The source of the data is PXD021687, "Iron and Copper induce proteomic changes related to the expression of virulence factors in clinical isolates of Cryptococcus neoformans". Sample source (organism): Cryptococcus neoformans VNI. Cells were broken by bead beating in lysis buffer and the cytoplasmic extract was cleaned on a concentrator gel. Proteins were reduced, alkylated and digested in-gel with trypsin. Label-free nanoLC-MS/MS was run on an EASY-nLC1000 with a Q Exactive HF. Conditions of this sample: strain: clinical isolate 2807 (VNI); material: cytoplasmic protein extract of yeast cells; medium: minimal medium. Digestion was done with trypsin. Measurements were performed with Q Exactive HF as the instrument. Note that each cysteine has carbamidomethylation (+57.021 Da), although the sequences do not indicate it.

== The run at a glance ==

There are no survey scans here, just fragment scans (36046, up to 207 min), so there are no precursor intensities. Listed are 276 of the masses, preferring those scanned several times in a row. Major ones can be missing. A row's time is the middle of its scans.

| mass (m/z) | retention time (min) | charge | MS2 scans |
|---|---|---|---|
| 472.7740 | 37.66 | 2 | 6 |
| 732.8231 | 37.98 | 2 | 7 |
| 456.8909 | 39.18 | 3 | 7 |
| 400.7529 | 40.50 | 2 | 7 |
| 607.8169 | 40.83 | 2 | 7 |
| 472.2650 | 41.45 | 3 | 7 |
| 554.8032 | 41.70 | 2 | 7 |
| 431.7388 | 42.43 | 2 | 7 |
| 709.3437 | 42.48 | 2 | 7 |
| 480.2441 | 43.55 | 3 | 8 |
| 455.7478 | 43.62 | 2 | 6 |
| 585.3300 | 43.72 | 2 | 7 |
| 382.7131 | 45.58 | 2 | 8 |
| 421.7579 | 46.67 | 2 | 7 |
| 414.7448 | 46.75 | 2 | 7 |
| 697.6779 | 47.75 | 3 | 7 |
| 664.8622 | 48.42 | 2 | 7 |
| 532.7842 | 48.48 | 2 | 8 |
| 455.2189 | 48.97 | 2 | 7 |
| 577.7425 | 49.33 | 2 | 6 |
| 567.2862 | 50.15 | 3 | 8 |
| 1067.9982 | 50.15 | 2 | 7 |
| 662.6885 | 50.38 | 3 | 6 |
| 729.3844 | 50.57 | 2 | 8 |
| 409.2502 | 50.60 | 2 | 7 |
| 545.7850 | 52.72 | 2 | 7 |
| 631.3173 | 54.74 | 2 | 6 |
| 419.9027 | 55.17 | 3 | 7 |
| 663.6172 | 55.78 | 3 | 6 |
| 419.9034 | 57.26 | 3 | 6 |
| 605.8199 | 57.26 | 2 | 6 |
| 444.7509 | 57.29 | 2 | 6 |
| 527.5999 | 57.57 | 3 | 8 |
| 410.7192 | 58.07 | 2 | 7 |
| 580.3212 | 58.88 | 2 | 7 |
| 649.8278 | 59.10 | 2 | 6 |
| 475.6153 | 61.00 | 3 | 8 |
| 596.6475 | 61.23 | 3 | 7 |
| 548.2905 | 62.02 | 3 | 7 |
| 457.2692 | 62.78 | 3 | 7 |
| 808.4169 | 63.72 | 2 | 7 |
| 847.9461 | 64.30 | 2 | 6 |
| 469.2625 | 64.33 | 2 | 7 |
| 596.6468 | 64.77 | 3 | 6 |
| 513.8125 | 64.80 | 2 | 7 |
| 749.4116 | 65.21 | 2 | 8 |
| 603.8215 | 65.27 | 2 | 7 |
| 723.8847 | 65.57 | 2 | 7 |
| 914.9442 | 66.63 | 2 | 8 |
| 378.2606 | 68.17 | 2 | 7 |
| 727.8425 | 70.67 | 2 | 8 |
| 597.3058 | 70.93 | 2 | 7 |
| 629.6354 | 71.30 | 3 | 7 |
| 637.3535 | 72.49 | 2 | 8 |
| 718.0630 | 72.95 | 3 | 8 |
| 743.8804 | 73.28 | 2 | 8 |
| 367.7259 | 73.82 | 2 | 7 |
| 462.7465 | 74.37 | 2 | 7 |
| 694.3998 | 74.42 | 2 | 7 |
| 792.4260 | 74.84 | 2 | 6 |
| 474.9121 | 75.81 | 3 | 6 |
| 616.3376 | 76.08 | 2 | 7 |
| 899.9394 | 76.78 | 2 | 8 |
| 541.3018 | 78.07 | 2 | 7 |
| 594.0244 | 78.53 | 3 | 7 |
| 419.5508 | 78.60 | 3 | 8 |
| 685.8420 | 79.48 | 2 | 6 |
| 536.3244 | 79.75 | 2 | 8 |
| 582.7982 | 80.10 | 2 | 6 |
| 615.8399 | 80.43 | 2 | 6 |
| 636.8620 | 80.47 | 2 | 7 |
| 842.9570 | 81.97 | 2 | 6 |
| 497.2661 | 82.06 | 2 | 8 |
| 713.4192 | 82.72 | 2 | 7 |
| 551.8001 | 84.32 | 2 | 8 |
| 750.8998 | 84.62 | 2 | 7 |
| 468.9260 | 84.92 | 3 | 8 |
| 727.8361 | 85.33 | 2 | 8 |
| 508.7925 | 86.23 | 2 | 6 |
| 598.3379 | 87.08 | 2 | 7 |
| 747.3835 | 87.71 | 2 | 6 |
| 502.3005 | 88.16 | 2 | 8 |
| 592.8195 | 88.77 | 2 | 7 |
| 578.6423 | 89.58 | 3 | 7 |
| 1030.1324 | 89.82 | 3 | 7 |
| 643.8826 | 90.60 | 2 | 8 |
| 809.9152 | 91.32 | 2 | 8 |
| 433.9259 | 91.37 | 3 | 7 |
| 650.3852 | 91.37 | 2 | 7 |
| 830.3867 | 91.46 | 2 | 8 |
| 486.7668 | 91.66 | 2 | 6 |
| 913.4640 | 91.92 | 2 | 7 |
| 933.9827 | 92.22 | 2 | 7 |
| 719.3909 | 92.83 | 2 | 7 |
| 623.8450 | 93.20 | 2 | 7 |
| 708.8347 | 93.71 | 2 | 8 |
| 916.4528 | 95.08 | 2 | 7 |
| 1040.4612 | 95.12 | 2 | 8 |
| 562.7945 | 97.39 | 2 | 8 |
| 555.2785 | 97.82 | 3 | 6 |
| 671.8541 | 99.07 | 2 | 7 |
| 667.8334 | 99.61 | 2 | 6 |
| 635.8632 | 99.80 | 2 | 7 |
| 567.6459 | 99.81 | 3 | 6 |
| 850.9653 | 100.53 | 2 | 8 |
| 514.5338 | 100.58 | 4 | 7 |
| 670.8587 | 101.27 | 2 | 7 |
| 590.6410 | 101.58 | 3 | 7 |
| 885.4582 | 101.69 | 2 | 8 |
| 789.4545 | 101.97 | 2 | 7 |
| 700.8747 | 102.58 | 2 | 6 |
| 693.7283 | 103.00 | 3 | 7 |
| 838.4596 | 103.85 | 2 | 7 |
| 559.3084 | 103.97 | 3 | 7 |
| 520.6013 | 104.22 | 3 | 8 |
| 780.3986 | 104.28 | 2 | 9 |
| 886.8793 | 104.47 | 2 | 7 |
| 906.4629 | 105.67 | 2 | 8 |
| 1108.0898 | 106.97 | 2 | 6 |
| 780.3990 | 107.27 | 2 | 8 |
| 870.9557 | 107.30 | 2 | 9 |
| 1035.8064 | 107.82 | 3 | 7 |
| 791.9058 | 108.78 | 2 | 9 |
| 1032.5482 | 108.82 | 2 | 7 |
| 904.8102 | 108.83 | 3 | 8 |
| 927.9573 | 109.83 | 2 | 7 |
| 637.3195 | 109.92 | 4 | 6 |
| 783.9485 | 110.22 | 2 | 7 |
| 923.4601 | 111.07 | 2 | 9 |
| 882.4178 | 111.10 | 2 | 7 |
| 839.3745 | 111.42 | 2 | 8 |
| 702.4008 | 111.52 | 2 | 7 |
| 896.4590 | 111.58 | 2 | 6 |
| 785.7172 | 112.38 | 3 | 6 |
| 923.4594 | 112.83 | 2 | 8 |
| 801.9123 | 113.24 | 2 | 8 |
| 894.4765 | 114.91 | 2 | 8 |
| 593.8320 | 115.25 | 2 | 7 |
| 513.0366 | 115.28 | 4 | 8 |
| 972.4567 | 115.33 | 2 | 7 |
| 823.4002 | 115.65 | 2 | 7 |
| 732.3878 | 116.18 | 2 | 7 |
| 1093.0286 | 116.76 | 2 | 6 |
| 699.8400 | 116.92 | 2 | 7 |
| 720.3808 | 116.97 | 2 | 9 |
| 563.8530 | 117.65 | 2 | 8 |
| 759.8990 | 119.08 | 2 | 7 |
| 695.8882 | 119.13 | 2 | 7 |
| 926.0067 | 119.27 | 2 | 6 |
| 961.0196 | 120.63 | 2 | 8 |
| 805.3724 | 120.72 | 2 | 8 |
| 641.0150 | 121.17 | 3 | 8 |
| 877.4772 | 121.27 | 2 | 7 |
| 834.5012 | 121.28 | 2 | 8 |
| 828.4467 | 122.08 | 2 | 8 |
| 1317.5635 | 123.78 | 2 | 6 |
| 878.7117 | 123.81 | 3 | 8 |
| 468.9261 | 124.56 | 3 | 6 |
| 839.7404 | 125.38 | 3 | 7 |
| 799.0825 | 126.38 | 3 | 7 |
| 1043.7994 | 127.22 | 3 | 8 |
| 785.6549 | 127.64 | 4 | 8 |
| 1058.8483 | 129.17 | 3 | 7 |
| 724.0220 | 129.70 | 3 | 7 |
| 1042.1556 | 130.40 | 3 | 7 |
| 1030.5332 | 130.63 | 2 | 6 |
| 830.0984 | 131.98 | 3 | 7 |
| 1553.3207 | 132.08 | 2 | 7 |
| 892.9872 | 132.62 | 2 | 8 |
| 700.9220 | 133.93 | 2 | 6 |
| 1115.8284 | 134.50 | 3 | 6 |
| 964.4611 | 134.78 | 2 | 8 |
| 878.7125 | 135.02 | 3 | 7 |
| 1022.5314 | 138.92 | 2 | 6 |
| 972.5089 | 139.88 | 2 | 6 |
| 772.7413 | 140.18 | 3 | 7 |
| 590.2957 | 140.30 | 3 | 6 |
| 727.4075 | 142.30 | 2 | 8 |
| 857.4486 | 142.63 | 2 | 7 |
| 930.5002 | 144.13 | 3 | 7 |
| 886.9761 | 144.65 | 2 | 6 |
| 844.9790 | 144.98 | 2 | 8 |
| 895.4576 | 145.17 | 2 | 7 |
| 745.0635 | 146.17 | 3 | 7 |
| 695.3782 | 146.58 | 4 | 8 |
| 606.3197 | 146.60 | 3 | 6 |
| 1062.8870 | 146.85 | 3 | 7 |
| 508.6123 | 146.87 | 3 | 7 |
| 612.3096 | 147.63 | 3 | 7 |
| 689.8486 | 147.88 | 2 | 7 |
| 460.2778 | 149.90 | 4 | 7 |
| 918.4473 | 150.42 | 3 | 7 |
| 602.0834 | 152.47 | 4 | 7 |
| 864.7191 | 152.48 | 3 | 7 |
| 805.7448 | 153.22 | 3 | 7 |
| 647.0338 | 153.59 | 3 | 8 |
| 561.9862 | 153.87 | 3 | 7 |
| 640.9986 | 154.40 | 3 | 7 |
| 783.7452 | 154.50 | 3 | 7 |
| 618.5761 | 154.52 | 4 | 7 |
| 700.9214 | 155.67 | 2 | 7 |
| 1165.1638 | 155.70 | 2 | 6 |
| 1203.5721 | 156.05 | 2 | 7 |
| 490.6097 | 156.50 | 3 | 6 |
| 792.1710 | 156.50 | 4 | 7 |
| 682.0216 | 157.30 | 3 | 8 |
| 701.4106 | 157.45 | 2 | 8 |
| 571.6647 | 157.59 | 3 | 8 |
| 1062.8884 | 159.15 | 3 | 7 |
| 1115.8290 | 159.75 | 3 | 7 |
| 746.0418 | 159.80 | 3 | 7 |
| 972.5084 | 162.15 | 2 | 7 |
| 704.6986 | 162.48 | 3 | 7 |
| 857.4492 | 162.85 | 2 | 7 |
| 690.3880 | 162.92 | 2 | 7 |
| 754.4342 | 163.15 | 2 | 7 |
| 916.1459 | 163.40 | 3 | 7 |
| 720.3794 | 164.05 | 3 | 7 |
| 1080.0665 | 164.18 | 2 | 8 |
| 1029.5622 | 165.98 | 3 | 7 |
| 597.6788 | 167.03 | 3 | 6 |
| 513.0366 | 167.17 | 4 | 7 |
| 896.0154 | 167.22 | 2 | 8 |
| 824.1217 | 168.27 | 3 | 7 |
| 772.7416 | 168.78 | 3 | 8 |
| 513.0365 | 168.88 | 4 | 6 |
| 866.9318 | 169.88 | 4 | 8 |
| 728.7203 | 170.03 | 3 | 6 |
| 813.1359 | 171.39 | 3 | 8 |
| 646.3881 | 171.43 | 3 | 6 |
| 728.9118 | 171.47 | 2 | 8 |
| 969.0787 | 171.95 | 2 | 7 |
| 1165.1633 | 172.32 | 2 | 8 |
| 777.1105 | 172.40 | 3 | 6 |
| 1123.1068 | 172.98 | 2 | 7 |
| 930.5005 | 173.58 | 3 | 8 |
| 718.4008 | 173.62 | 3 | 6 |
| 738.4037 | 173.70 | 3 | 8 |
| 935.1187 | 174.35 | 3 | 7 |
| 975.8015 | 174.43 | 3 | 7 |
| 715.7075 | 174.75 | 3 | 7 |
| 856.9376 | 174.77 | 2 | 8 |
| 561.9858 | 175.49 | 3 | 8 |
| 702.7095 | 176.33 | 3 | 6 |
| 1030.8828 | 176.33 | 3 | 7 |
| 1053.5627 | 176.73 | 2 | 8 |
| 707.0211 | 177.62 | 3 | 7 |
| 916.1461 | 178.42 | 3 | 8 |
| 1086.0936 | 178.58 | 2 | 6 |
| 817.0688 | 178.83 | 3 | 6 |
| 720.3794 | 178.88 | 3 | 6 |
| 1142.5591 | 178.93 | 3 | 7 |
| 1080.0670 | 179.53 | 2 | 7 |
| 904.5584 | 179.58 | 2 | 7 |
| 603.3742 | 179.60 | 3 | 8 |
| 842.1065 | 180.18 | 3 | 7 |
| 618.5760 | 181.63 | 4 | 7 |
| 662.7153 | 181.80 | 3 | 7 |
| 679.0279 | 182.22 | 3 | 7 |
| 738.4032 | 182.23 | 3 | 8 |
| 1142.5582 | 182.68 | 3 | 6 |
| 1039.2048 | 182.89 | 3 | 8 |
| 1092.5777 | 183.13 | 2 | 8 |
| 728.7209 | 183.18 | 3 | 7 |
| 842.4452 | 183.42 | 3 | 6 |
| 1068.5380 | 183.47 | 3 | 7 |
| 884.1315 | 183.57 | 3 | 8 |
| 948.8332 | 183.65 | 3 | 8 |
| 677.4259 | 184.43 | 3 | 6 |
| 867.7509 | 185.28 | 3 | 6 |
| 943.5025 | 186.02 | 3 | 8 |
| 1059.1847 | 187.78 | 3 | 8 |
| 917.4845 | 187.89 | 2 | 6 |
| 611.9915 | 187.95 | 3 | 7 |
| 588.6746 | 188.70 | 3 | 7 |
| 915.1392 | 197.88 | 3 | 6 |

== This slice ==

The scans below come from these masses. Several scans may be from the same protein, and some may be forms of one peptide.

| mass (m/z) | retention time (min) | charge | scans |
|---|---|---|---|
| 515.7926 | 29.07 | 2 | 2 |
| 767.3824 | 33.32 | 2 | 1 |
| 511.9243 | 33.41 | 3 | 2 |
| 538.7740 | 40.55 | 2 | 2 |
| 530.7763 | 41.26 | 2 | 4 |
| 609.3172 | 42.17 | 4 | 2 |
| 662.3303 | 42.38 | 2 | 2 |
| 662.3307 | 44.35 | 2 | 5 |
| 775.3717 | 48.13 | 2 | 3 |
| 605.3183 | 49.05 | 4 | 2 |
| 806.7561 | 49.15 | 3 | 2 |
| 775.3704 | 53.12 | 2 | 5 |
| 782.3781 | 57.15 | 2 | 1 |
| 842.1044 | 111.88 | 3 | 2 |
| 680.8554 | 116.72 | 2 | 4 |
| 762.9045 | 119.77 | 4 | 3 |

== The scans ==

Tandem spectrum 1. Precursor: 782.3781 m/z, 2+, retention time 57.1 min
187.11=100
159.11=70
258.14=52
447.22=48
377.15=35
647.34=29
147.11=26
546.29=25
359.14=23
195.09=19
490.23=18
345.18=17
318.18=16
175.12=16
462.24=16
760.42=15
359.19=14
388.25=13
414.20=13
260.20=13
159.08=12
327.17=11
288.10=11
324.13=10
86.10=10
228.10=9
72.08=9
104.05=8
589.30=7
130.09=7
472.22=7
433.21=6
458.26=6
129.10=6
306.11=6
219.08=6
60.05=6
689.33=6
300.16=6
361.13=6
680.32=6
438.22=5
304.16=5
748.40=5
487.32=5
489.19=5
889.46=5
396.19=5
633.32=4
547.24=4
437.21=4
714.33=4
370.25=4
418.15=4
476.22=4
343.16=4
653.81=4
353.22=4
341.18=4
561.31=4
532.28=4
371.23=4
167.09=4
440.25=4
Annotation: 60.05 (a1), 72.08 (immonium V), 86.10 (immonium L/I), 159.08 (internal AS), 159.11 (a2), 175.12 (y1), 187.11 (b2), 258.14 (b3), 318.18 (y2), 327.17 (b4-H2O), 345.18 (b4), 361.13 (internal ASSD), 414.20 (b5-H2O), 418.15 (internal SSDQ), 447.22 (y3), 546.29 (y4), 547.24 (b6), 647.34 (y5), 653.81 (y11²⁺), 680.32 (y12-H2O²⁺), 689.33 (y12²⁺), 760.42 (y6), 889.46 (y7)
Possible sequences:
  SVASSDQELTVEE(me)R [0.45]
  SVASSDQELTVE(me)ER [0.40]
The site of the modification is ambiguous.

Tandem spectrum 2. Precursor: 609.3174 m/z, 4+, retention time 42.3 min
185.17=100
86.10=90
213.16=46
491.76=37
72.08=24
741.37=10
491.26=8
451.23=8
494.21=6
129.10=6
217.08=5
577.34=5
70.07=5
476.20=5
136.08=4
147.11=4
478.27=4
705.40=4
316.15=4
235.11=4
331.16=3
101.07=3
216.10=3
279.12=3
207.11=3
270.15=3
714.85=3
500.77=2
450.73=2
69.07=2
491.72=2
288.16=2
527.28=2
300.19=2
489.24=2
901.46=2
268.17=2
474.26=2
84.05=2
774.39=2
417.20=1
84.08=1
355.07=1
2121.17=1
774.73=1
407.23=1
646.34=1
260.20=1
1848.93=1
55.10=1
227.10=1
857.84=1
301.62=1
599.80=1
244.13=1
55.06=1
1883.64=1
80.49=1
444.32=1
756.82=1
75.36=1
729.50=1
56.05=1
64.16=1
Annotation: 72.08 (immonium V), 84.05 (immonium E-H2O), 84.08 (immonium K-NH3), 86.10 (immonium L/I), 101.07 (immonium Q), 129.10 (y1-H2O), 147.11 (y1), 185.17 (a2), 213.16 (b2), 217.08 (internal ES), 260.20 (y2), 270.15 (internal SSI-H2O), 288.16 (internal SSI), 300.19 (b3), 407.23 (y3), 417.20 (internal SSIE), 478.27 (y4), 577.34 (y5), 646.34 (y12²⁺), 705.40 (y6), 741.37 (y20³⁺), 774.39 (y21³⁺)
Possible sequences:
  IVSSIEQKEESKGNEAQVAM(ox)IK [0.90]

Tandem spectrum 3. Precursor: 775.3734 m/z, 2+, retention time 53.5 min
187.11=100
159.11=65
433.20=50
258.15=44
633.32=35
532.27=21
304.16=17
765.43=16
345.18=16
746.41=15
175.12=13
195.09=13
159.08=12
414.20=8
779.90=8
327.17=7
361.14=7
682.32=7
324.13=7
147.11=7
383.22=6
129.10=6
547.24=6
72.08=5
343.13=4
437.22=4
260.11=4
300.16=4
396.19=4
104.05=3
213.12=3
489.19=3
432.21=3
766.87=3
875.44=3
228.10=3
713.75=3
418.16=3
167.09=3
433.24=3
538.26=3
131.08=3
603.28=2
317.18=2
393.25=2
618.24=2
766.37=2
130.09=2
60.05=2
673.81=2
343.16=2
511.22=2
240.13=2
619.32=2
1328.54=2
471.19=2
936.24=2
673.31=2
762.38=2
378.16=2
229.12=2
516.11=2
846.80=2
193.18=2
Annotation: 60.05 (a1), 72.08 (immonium V), 131.08 (internal AS-CO), 159.08 (internal AS), 159.11 (a2), 175.12 (y1), 187.11 (b2), 229.12 (internal VE), 240.13 (b3-H2O), 258.15 (b3), 304.16 (y2), 317.18 (a4), 327.17 (b4-H2O), 345.18 (b4), 361.14 (internal ASSD), 414.20 (b5-H2O), 418.16 (internal SSDQ), 432.21 (b5), 433.20 (y3), 532.27 (y4), 547.24 (b6), 603.28 (y10²⁺), 633.32 (y5), 673.31 (y12-H2O²⁺), 673.81 (y12-NH3²⁺), 682.32 (y12²⁺), 746.41 (y6), 766.37 (prec-H2O²⁺), 766.87 (prec-NH3²⁺), 875.44 (y7)
Possible sequences:
  SVASSDQELTVEER [0.99]

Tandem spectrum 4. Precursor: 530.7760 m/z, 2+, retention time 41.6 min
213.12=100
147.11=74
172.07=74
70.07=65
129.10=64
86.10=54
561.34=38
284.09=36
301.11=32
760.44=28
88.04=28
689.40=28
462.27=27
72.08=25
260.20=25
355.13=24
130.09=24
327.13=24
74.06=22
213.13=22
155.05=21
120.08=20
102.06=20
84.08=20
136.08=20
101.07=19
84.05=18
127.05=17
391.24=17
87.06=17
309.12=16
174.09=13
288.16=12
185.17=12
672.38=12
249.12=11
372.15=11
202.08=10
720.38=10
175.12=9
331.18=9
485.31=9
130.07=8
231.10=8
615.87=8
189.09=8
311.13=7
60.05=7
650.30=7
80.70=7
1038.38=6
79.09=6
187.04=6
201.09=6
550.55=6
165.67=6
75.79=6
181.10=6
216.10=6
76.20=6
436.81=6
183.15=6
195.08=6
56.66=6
Annotation: 72.08 (immonium V), 84.05 (immonium E-H2O), 84.08 (immonium K-NH3), 86.10 (immonium L/I), 87.06 (immonium N), 101.07 (immonium Q), 102.06 (immonium E), 129.10 (y1-H2O), 130.09 (y1-NH3), 147.11 (y1), 155.05 (b2-NH3), 172.07 (b2), 201.09 (internal EA), 260.20 (y2), 284.09 (b3-NH3), 301.11 (b3), 355.13 (b4-NH3), 372.15 (b4), 391.24 (y3), 462.27 (y4), 561.34 (y5), 672.38 (y6-NH3), 689.40 (y6), 760.44 (y7)
Possible sequences:
  GNEAQVAMIK [0.99]

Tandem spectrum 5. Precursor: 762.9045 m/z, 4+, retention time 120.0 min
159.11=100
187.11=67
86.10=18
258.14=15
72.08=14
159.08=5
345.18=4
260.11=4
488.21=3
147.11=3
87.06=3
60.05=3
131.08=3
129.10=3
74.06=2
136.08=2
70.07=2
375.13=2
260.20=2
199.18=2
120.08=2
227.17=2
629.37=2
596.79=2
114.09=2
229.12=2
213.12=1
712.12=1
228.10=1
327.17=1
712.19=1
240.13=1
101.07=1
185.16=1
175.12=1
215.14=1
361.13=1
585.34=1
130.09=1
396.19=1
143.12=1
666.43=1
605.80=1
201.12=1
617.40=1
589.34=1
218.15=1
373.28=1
Relative to scan 3, the neutral mass is about 1498.86 Da heavier. Shared peaks include that scan's b2, b3, b4 and y1.
Annotation: 60.05 (a1), 72.08 (immonium V), 74.06 (immonium T), 86.10 (immonium L/I), 87.06 (immonium N), 101.07 (immonium Q), 131.08 (internal AS-CO), 136.08 (immonium Y), 159.08 (internal AS), 159.11 (a2), 175.12 (y1), 187.11 (b2), 199.18 (internal LL-CO), 201.12 (internal TV), 215.14 (internal LT), 227.17 (internal LL), 229.12 (internal VE), 240.13 (b3-H2O), 258.14 (b3), 327.17 (b4-H2O), 345.18 (b4), 361.13 (internal ASSD), 589.34 (y11²⁺), 629.37 (y6)
Possible sequences:
  SVASSDQELTVEERNLLSVAYKNVIGAR [0.60]

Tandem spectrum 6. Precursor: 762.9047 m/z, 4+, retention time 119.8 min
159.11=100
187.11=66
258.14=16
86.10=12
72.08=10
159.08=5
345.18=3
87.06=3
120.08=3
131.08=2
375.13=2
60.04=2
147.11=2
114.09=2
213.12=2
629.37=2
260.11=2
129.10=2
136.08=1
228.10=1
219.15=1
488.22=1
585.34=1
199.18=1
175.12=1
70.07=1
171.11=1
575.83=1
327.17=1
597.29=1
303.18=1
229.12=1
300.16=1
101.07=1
Compared with scan 3, this peptide measures about 1498.86 Da heavier. The peaks in common include scan 3's b2, b3, b4 and y1.
Annotation: 60.04 (a1), 72.08 (immonium V), 86.10 (immonium L/I), 87.06 (immonium N), 101.07 (immonium Q), 131.08 (internal AS-CO), 136.08 (immonium Y), 159.08 (internal AS), 159.11 (a2), 171.11 (internal VA), 175.12 (y1), 187.11 (b2), 229.12 (internal VE), 258.14 (b3), 303.18 (y3), 327.17 (b4-H2O), 345.18 (b4), 629.37 (y6)
Possible sequences:
  SVASSDQELTVEERNLLSVAYKNVIGAR [0.60]

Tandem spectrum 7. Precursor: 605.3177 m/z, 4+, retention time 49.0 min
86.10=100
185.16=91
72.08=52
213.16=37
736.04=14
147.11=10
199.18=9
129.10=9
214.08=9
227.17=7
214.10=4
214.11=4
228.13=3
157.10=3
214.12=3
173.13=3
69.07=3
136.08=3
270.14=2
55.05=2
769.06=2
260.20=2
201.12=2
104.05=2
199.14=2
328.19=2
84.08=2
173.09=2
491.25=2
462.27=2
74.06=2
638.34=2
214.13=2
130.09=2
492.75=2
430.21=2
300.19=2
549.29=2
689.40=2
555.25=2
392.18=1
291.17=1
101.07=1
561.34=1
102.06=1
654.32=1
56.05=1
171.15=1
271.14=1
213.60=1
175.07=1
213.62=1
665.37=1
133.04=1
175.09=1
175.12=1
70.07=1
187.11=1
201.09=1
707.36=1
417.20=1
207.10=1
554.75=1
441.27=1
Compared with scan 2, the neutral mass is about 16.00 Da lighter. The peaks in common include scan 2's b2, b3, y1 and y2. Moved by the same mass, divided by the ion's charge: that scan's y4 to 462.27, y5 to 561.34, y6 to 689.40, y12²⁺ to 638.34, y20³⁺ to 736.04.
Annotation: 72.08 (immonium V), 74.06 (y1²⁺), 84.08 (immonium K-NH3), 86.10 (immonium L/I), 101.07 (immonium Q), 102.06 (immonium E), 104.05 (immonium M), 129.10 (y1-H2O), 130.09 (y1-NH3), 147.11 (y1), 173.09 (internal EA-CO), 173.13 (internal SI-CO), 175.07 (internal SS), 185.16 (a2), 187.11 (internal VS), 201.09 (internal EA), 201.12 (internal SI), 213.16 (b2), 228.13 (internal QV), 260.20 (y2), 300.19 (b3), 417.20 (internal SSIE), 430.21 (internal QVAM), 462.27 (y4), 561.34 (y5), 638.34 (y12²⁺), 689.40 (y6), 736.04 (y20³⁺), 769.06 (y21³⁺)
Possible sequences:
  IVSSIEQKEESKGNEAQVAMIK [0.90]

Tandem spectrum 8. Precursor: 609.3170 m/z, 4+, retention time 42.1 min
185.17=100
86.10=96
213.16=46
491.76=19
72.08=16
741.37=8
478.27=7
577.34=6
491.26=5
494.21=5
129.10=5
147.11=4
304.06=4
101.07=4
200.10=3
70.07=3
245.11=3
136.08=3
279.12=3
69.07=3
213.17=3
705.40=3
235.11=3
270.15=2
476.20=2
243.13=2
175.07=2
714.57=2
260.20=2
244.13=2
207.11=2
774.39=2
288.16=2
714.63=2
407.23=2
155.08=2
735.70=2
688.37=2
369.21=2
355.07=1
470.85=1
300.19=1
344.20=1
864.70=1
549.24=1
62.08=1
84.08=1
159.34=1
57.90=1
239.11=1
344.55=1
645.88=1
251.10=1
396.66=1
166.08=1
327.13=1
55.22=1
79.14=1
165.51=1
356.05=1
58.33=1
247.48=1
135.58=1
Same precursor as scan 2 and at about the same time. Recurring here: scan 2's y1, y2, y3, y4, y5, y6, y20³⁺ and y21³⁺.
Annotation: 72.08 (immonium V), 84.08 (immonium K-NH3), 86.10 (immonium L/I), 101.07 (immonium Q), 129.10 (y1-H2O), 147.11 (y1), 175.07 (internal SS), 185.17 (a2), 200.10 (internal AQ), 213.16 (b2), 243.13 (internal IE), 260.20 (y2), 270.15 (internal SSI-H2O), 288.16 (internal SSI), 300.19 (b3), 369.21 (b4-H2O), 407.23 (y3), 478.27 (y4), 577.34 (y5), 688.37 (y6-NH3), 705.40 (y6), 741.37 (y20³⁺), 774.39 (y21³⁺)
Possible sequences:
  IVSSIEQKEESKGNEAQVAM(ox)IK [0.90]

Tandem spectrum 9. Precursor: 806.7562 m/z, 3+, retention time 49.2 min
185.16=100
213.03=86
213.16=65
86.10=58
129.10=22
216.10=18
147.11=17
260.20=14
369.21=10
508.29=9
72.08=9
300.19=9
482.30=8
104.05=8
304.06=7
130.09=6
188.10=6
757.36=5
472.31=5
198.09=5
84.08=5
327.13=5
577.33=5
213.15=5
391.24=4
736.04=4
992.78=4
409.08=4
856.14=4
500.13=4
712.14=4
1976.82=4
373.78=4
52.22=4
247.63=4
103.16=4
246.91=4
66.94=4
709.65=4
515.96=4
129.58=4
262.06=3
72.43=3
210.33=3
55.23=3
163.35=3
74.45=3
The same neutral mass as scan 7, at another charge and at about the same time. Shared peaks include that scan's b2, b3, y1, y2 and y20³⁺.
Annotation: 72.08 (immonium V), 84.08 (immonium K-NH3), 86.10 (immonium L/I), 104.05 (immonium M), 129.10 (y1-H2O), 130.09 (y1-NH3), 147.11 (y1), 185.16 (a2), 213.16 (b2), 260.20 (y2), 300.19 (b3), 369.21 (b4-H2O), 391.24 (y3), 482.30 (b5-H2O), 736.04 (y20³⁺)
Possible sequences:
  IVSSIEQKEESKGNEAQVAMIK [0.60]

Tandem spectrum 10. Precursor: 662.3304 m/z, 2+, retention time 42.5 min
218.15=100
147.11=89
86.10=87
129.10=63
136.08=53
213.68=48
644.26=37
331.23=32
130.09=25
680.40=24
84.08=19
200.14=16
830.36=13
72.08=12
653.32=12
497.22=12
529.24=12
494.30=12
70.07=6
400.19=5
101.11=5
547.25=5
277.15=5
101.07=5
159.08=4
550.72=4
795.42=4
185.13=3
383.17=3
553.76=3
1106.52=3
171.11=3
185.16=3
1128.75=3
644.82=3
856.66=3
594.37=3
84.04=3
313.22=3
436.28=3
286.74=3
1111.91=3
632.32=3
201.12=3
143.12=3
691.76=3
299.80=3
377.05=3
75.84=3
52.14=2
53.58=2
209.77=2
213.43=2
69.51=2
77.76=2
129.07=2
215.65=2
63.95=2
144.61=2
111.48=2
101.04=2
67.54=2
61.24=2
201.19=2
Annotation: 72.08 (immonium V), 84.04 (immonium E-H2O), 84.08 (immonium K-NH3), 86.10 (immonium L/I), 101.11 (immonium K), 129.10 (y1-H2O), 130.09 (y1-NH3), 136.08 (immonium Y), 147.11 (y1), 185.13 (internal LA), 200.14 (y2-H2O), 201.12 (y2-NH3), 218.15 (y2), 277.15 (internal YL), 313.22 (y3-H2O), 331.23 (y3), 383.17 (b3-NH3), 400.19 (b3), 494.30 (y4), 497.22 (b8²⁺), 529.24 (b4), 553.76 (b9²⁺), 644.26 (b5), 653.32 (prec-H2O²⁺), 680.40 (y6), 795.42 (y7), 830.36 (b7), 1106.52 (b9)
Possible sequences:
  (ac)-SNREDSVYLAK [0.99]

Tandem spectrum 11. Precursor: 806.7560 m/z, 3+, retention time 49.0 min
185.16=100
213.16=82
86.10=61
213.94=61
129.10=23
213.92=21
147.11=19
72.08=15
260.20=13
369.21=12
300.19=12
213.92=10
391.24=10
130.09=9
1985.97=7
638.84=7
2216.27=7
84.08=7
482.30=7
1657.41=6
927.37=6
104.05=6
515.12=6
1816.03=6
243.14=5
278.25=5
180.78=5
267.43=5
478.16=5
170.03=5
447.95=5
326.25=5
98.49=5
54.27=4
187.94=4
Same neutral mass as scan 7, in a different charge state and at about the same time. The peaks in common include that scan's b2, b3, y1 and y2.
Annotation: 72.08 (immonium V), 84.08 (immonium K-NH3), 86.10 (immonium L/I), 104.05 (immonium M), 129.10 (y1-H2O), 130.09 (y1-NH3), 147.11 (y1), 185.16 (a2), 213.16 (b2), 260.20 (y2), 300.19 (b3), 369.21 (b4-H2O), 391.24 (y3), 482.30 (b5-H2O)
Possible sequences:
  IVSSIEQKEESKGNEAQVAMIK [0.60]

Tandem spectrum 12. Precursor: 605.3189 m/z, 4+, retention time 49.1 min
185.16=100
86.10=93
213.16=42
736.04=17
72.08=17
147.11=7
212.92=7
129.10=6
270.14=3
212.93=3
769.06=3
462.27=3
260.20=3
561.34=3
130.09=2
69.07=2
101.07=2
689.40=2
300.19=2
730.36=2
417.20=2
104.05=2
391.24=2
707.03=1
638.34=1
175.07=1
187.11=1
Same precursor as scan 7 and at about the same time. Shared peaks include scan 7's y1, y2, y4, y5, y6, y12²⁺, y20³⁺ and y21³⁺.
Annotation: 72.08 (immonium V), 86.10 (immonium L/I), 101.07 (immonium Q), 104.05 (immonium M), 129.10 (y1-H2O), 130.09 (y1-NH3), 147.11 (y1), 175.07 (internal SS), 185.16 (a2), 187.11 (internal VS), 213.16 (b2), 260.20 (y2), 300.19 (b3), 391.24 (y3), 417.20 (internal SSIE), 462.27 (y4), 561.34 (y5), 638.34 (y12²⁺), 689.40 (y6), 707.03 (y19³⁺), 736.04 (y20³⁺), 769.06 (y21³⁺)
Possible sequences:
  IVSSIEQKEESKGNEAQVAMIK [0.90]

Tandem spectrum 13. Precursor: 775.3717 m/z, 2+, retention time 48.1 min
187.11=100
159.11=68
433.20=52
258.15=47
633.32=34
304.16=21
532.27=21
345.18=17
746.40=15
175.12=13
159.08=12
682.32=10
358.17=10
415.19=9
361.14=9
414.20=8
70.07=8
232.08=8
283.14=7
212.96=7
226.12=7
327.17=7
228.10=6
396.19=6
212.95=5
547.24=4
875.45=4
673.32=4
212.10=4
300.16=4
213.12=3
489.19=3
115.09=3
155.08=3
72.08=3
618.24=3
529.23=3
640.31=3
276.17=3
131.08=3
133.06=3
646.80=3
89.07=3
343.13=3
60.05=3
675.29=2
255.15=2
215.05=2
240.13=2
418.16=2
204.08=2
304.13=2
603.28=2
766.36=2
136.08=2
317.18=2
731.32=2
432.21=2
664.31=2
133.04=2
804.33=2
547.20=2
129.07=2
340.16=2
Same precursor as scan 3, but 5 min earlier. The peaks in common include that scan's y2, y3, y4, y5, y6, y7, y10²⁺ and y12²⁺.
Annotation: 60.05 (a1), 72.08 (immonium V), 131.08 (internal AS-CO), 159.08 (internal AS), 159.11 (a2), 175.12 (y1), 187.11 (b2), 240.13 (b3-H2O), 258.15 (b3), 304.16 (y2), 317.18 (a4), 327.17 (b4-H2O), 345.18 (b4), 361.14 (internal ASSD), 414.20 (b5-H2O), 415.19 (y3-H2O), 418.16 (internal SSDQ), 432.21 (b5), 433.20 (y3), 529.23 (b6-H2O), 532.27 (y4), 547.24 (b6), 603.28 (y10²⁺), 633.32 (y5), 646.80 (y11²⁺), 673.32 (y12-H2O²⁺), 675.29 (b7), 682.32 (y12²⁺), 746.40 (y6), 766.36 (prec-H2O²⁺), 804.33 (b8), 875.45 (y7)
Possible sequences:
  SVASSDQELTVEER [0.99]

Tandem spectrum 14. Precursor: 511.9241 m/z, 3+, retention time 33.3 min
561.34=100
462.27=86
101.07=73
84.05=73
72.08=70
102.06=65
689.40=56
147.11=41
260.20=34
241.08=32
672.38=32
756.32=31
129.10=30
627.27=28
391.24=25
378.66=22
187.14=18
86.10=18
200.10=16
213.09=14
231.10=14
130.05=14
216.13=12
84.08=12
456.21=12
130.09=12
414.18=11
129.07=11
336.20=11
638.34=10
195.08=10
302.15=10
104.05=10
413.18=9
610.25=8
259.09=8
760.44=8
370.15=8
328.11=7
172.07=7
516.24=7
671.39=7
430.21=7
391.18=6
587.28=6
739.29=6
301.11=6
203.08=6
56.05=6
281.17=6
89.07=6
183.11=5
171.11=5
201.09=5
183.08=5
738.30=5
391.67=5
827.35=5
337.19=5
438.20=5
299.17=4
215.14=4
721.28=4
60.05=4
Relative to scan 4, the neutral mass is about 473.21 Da heavier. Shared peaks include scan 4's y1, y2, y3, y4, y5, y6 and y7.
Annotation: 60.05 (immonium S), 72.08 (immonium V), 84.05 (immonium E-H2O), 84.08 (immonium K-NH3), 86.10 (immonium L/I), 101.07 (immonium Q), 102.06 (a1), 104.05 (immonium M), 129.10 (y1-H2O), 130.09 (y1-NH3), 147.11 (y1), 171.11 (internal VA), 172.07 (internal GN), 183.08 (internal EA-H2O), 200.10 (internal AQ), 201.09 (internal EA), 203.08 (internal AM), 216.13 (internal SK), 231.10 (a2), 241.08 (b2-H2O), 259.09 (b2), 260.20 (y2), 281.17 (y5²⁺), 299.17 (internal AQV), 301.11 (internal GNE), 302.15 (internal VAM), 328.11 (b3-H2O), 378.66 (b7-H2O²⁺), 391.24 (y3), 414.18 (b8-H2O²⁺), 430.21 (internal QVAM), 456.21 (b4-H2O), 462.27 (y4), 561.34 (y5), 627.27 (b6-H2O), 638.34 (y12²⁺), 672.38 (y6-NH3), 689.40 (y6), 756.32 (b7-H2O), 760.44 (y7), 827.35 (b8-H2O)
Possible sequences:
  EESKGNEAQVAMIK [0.99]

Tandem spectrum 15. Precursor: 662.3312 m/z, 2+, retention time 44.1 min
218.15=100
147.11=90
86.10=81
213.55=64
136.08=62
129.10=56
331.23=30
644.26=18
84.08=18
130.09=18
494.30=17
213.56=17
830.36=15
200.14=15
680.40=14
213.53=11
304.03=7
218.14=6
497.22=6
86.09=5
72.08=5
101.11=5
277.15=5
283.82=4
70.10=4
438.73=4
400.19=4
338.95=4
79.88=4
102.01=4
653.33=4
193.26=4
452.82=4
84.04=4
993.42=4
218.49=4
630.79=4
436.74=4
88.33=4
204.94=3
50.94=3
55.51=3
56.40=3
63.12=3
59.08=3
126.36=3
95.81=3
Same precursor as scan 10, but 2 min later. Recurring here: that scan's b5, b7, b8²⁺, y1, y2, y3, y4 and y6.
Annotation: 72.08 (immonium V), 84.04 (immonium E-H2O), 84.08 (immonium K-NH3), 86.10 (immonium L/I), 101.11 (immonium K), 129.10 (y1-H2O), 130.09 (y1-NH3), 136.08 (immonium Y), 147.11 (y1), 200.14 (y2-H2O), 218.15 (y2), 277.15 (internal YL), 331.23 (y3), 400.19 (b3), 494.30 (y4), 497.22 (b8²⁺), 644.26 (b5), 680.40 (y6), 830.36 (b7), 993.42 (b8)
Possible sequences:
  (ac)-SNREDSVYLAK [0.99]

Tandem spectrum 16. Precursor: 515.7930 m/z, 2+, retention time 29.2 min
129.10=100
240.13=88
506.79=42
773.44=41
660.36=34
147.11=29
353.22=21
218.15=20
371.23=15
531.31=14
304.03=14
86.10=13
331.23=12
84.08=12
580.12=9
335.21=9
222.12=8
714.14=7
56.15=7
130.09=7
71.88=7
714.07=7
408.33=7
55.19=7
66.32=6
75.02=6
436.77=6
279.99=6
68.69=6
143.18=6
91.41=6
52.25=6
Annotation: 84.08 (immonium K-NH3), 86.10 (immonium L/I), 129.10 (y1-H2O), 130.09 (y1-NH3), 147.11 (y1), 218.15 (y2), 240.13 (b2-H2O), 331.23 (y3), 353.22 (b3-H2O), 371.23 (b3), 506.79 (prec-H2O²⁺), 531.31 (y5), 660.36 (y6), 773.44 (y7)
Possible sequences:
  EKIEAELAK [0.99]

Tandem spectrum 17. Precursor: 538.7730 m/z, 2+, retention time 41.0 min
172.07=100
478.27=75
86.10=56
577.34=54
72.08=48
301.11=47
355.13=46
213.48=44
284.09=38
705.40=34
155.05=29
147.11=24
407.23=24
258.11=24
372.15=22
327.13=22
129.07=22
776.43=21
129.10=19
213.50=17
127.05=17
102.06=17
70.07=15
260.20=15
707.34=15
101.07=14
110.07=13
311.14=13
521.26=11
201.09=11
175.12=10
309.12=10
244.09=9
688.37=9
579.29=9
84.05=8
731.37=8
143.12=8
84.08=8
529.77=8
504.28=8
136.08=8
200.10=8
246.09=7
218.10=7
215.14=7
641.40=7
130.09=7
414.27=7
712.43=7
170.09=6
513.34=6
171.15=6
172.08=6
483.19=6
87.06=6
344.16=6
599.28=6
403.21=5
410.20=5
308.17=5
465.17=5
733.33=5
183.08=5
Relative to scan 4, this peptide measures about 15.99 Da heavier. The peaks in common include that scan's b2, b3, b4, y1 and y2. Moved by the same mass: that scan's y3 to 407.23, y4 to 478.27, y5 to 577.34, y6 to 705.40, y7 to 776.43.
Annotation: 72.08 (immonium V), 84.05 (immonium E-H2O), 84.08 (immonium K-NH3), 86.10 (immonium L/I), 87.06 (immonium N), 101.07 (immonium Q), 102.06 (immonium E), 129.10 (y1-H2O), 130.09 (y1-NH3), 147.11 (y1), 155.05 (b2-NH3), 172.07 (b2), 183.08 (internal EA-H2O), 200.10 (internal AQ), 201.09 (internal EA), 244.09 (internal NE), 260.20 (y2), 284.09 (b3-NH3), 301.11 (b3), 344.16 (a4), 355.13 (b4-NH3), 372.15 (b4), 407.23 (y3), 414.27 (y4-CH4SO), 478.27 (y4), 483.19 (b5-NH3), 513.34 (y5-CH4SO), 529.77 (prec-H2O²⁺), 577.34 (y5), 599.28 (b6), 641.40 (y6-CH4SO), 688.37 (y6-NH3), 705.40 (y6), 712.43 (y7-CH4SO), 776.43 (y7)
Possible sequences:
  GNEAQVAM(ox)IK [0.99]

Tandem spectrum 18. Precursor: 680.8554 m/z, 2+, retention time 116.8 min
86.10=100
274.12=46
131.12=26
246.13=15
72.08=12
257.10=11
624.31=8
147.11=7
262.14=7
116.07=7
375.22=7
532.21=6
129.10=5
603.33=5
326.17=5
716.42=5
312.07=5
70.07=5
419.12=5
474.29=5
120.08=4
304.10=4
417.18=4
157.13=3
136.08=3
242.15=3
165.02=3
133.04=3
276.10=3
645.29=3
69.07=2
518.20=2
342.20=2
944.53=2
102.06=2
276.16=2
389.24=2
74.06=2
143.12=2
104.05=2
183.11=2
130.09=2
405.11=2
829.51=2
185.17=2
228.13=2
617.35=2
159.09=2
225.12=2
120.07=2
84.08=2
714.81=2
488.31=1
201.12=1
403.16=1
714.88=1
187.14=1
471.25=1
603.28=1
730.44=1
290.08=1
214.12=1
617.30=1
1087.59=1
Annotation: 72.08 (immonium V), 84.08 (immonium K-NH3), 86.10 (immonium L/I), 102.06 (immonium E), 129.10 (y1-H2O), 130.09 (y1-NH3), 133.04 (immonium C(cam)), 147.11 (y1), 246.13 (a2), 262.14 (y2), 274.12 (b2), 276.10 (internal CE(me)-CO), 304.10 (internal CE(me)), 342.20 (internal DIL), 375.22 (y3), 417.18 (b3), 419.12 (internal CE(me)D), 471.25 (internal DILE), 474.29 (y4), 532.21 (b4), 603.33 (y5), 617.30 (a5), 624.31 (y10²⁺), 645.29 (b5), 716.42 (y6), 829.51 (y7), 944.53 (y8), 1087.59 (y9)
Possible sequences:
  ICE(me)DILEVLDK [0.90]

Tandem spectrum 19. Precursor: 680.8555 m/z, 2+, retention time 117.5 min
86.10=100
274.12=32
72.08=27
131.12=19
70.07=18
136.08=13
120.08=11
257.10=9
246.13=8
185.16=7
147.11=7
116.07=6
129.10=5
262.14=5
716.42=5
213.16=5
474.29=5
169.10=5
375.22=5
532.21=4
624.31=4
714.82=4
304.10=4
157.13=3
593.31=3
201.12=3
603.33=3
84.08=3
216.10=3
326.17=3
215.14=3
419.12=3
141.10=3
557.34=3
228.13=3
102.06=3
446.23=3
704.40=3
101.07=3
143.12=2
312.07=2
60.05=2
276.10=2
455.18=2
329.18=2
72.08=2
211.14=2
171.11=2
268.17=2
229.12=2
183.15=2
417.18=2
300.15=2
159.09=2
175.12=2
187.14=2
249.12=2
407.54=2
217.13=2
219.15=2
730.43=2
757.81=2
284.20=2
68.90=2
The same precursor as scan 18. The peaks in common include that scan's b4, y1, y2, y3, y4, y5, y6 and y10²⁺.
Annotation: 72.08 (immonium V), 84.08 (immonium K-NH3), 86.10 (immonium L/I), 102.06 (immonium E), 129.10 (y1-H2O), 147.11 (y1), 185.16 (internal VL-CO), 201.12 (internal DI-CO), 213.16 (internal VL), 229.12 (internal DI), 246.13 (a2), 262.14 (y2), 274.12 (b2), 276.10 (internal CE(me)-CO), 304.10 (internal CE(me)), 375.22 (y3), 417.18 (b3), 419.12 (internal CE(me)D), 474.29 (y4), 532.21 (b4), 603.33 (y5), 624.31 (y10²⁺), 716.42 (y6)
Possible sequences:
  ICE(me)DILEVLDK [0.90]

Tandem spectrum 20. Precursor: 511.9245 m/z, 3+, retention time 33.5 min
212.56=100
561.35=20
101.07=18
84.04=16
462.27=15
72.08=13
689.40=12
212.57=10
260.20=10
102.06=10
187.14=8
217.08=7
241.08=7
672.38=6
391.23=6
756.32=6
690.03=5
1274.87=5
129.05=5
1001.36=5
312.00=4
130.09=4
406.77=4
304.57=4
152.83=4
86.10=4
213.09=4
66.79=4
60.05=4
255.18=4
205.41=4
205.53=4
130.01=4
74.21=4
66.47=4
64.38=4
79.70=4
Same precursor as scan 14 and at about the same time. The peaks in common include scan 14's y2, y3, y4, y5 and y6.
Annotation: 60.05 (immonium S), 72.08 (immonium V), 84.04 (immonium E-H2O), 86.10 (immonium L/I), 101.07 (immonium Q), 102.06 (a1), 130.09 (y1-NH3), 241.08 (b2-H2O), 260.20 (y2), 391.23 (y3), 462.27 (y4), 561.35 (y5), 672.38 (y6-NH3), 689.40 (y6), 756.32 (b7-H2O)
Possible sequences:
  EESKGNEAQVAMIK [0.90]

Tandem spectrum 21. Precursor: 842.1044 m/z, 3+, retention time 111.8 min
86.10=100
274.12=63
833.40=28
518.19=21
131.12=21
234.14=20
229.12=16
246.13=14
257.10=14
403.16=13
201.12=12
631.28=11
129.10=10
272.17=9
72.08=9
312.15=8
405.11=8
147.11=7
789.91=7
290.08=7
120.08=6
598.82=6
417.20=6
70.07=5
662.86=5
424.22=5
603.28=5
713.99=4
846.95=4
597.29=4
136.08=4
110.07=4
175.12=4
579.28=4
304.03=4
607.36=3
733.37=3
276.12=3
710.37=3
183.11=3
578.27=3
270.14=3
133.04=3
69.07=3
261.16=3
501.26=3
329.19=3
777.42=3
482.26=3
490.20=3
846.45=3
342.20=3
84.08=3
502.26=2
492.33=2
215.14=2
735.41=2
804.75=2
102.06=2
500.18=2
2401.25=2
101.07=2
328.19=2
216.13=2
Annotation: 70.07 (immonium P), 72.08 (immonium V), 84.08 (immonium K-NH3), 86.10 (immonium L/I), 102.06 (immonium E), 110.07 (immonium H), 129.10 (y1-H2O), 133.04 (immonium C(cam)), 147.11 (y1), 201.12 (internal DI-CO), 216.13 (y2-H2O), 229.12 (internal DI), 234.14 (y2), 246.13 (a2), 274.12 (b2), 290.08 (internal CE), 328.19 (internal VLD), 342.20 (internal DIL), 403.16 (b3), 405.11 (internal CED), 417.20 (y9²⁺), 490.20 (a4), 492.33 (internal KHLI), 500.18 (b4-H2O), 518.19 (b4), 578.27 (y6), 598.82 (y12²⁺), 603.28 (a5), 631.28 (b5), 662.86 (y13²⁺), 733.37 (b12²⁺), 789.91 (b13²⁺), 833.40 (y9), 846.45 (b14²⁺)
Possible sequences:
  ICEDILEVLDKHLIPSAASGESK [0.99]

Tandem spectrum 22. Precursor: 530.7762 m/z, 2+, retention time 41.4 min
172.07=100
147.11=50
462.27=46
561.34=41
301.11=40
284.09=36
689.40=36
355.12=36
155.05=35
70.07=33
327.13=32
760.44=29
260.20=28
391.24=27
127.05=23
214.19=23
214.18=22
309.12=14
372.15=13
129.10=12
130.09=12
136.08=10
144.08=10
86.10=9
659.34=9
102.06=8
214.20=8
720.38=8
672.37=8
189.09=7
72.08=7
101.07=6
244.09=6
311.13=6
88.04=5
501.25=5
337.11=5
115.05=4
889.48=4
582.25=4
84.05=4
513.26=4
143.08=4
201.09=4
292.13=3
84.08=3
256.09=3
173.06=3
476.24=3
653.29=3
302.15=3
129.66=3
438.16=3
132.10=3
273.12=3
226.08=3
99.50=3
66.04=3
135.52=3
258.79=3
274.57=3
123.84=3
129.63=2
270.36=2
Same precursor as scan 4 and at about the same time. The peaks in common include scan 4's b4, y1, y2, y3, y4, y5, y6 and y7.
Annotation: 72.08 (immonium V), 84.05 (immonium E-H2O), 84.08 (immonium K-NH3), 86.10 (immonium L/I), 101.07 (immonium Q), 102.06 (immonium E), 129.10 (y1-H2O), 130.09 (y1-NH3), 144.08 (a2), 147.11 (y1), 155.05 (b2-NH3), 172.07 (b2), 201.09 (internal EA), 226.08 (internal NE-H2O), 244.09 (internal NE), 260.20 (y2), 273.12 (a3), 284.09 (b3-NH3), 301.11 (b3), 302.15 (internal VAM), 355.12 (b4-NH3), 372.15 (b4), 391.24 (y3), 462.27 (y4), 561.34 (y5), 582.25 (b6-NH3), 653.29 (b7-NH3), 672.37 (y6-NH3), 689.40 (y6), 760.44 (y7), 889.48 (y8)
Possible sequences:
  GNEAQVAMIK [0.99]

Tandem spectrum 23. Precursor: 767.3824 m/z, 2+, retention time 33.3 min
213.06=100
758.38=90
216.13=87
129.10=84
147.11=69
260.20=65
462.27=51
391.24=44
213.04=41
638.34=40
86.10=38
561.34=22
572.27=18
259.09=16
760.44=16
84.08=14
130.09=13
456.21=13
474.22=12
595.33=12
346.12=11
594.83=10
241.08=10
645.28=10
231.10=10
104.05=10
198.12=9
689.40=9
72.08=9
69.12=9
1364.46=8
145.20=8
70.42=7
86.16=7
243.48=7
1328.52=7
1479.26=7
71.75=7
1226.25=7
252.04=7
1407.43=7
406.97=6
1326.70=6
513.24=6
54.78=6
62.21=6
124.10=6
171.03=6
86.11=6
Same neutral mass as scan 14, at another charge and at about the same time. Recurring here: scan 14's y1, y2, y3, y4, y5, y6, y7 and y12²⁺.
Annotation: 72.08 (immonium V), 84.08 (immonium K-NH3), 86.10 (immonium L/I), 104.05 (immonium M), 129.10 (y1-H2O), 130.09 (y1-NH3), 147.11 (y1), 198.12 (internal SK-H2O), 216.13 (internal SK), 231.10 (a2), 241.08 (b2-H2O), 259.09 (b2), 260.20 (y2), 346.12 (b3), 391.24 (y3), 456.21 (b4-H2O), 462.27 (y4), 474.22 (b4), 513.24 (b5-H2O), 561.34 (y5), 572.27 (b11²⁺), 594.83 (y11²⁺), 595.33 (y11²⁺+i), 638.34 (y12²⁺), 645.28 (b6), 689.40 (y6), 758.38 (prec-H2O²⁺), 760.44 (y7)
Possible sequences:
  EESKGNEAQVAMIK [0.99]

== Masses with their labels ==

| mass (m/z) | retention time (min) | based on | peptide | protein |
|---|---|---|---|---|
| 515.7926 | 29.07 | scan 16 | EKIEAELAK | Protein BMH2 (J9VS17) |
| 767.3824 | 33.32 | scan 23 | EESKGNEAQVAMIK | Protein BMH2 (J9VS17) |
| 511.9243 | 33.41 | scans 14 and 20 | EESKGNEAQVAMIK | Protein BMH2 (J9VS17) |
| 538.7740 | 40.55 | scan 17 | GNEAQVAM(ox)IK | Protein BMH2 (J9VS17) |
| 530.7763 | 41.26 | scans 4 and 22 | GNEAQVAMIK | Protein BMH2 (J9VS17) |
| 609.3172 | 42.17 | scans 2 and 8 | IVSSIEQKEESKGNEAQVAM(ox)IK | Protein BMH2 (J9VS17) |
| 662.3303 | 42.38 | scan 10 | (ac)-SNREDSVYLAK | Protein BMH2 (J9VS17) |
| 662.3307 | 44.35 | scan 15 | (ac)-SNREDSVYLAK | Protein BMH2 (J9VS17) |
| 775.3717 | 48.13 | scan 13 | SVASSDQELTVEER | Protein BMH2 (J9VS17) |
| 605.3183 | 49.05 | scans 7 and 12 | IVSSIEQKEESKGNEAQVAMIK | Protein BMH2 (J9VS17) |
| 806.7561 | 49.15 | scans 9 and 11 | IVSSIEQKEESKGNEAQVAMIK (uncertain) | Protein BMH2 (J9VS17), if the peptide is right |
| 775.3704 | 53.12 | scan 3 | SVASSDQELTVEER | Protein BMH2 (J9VS17) |
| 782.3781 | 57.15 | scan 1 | SVASSDQELTVEE(me)R (site uncertain) | Protein BMH2 (J9VS17) |
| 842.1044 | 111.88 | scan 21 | ICEDILEVLDKHLIPSAASGESK | Protein BMH2 (J9VS17) |
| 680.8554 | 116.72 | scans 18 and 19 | ICE(me)DILEVLDK | Protein BMH2 (J9VS17) |
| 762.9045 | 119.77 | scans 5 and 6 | SVASSDQELTVEERNLLSVAYKNVIGAR (uncertain) | Protein BMH2 (J9VS17), if the peptide is right |

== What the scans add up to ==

- Scans 1, 2, 3, 4, 7, 8, 10, 12, 13, 14, 15, 16, 17, 18, 19, 20, 21, 22 and 23: 8 peptides of Protein BMH2 (CNAG_05235, J9VS17). These scans cover residues 2-12, 29-42, 62-83 and 87-118 of its 256 residues. Scans 5, 6, 9 and 11 may belong here too.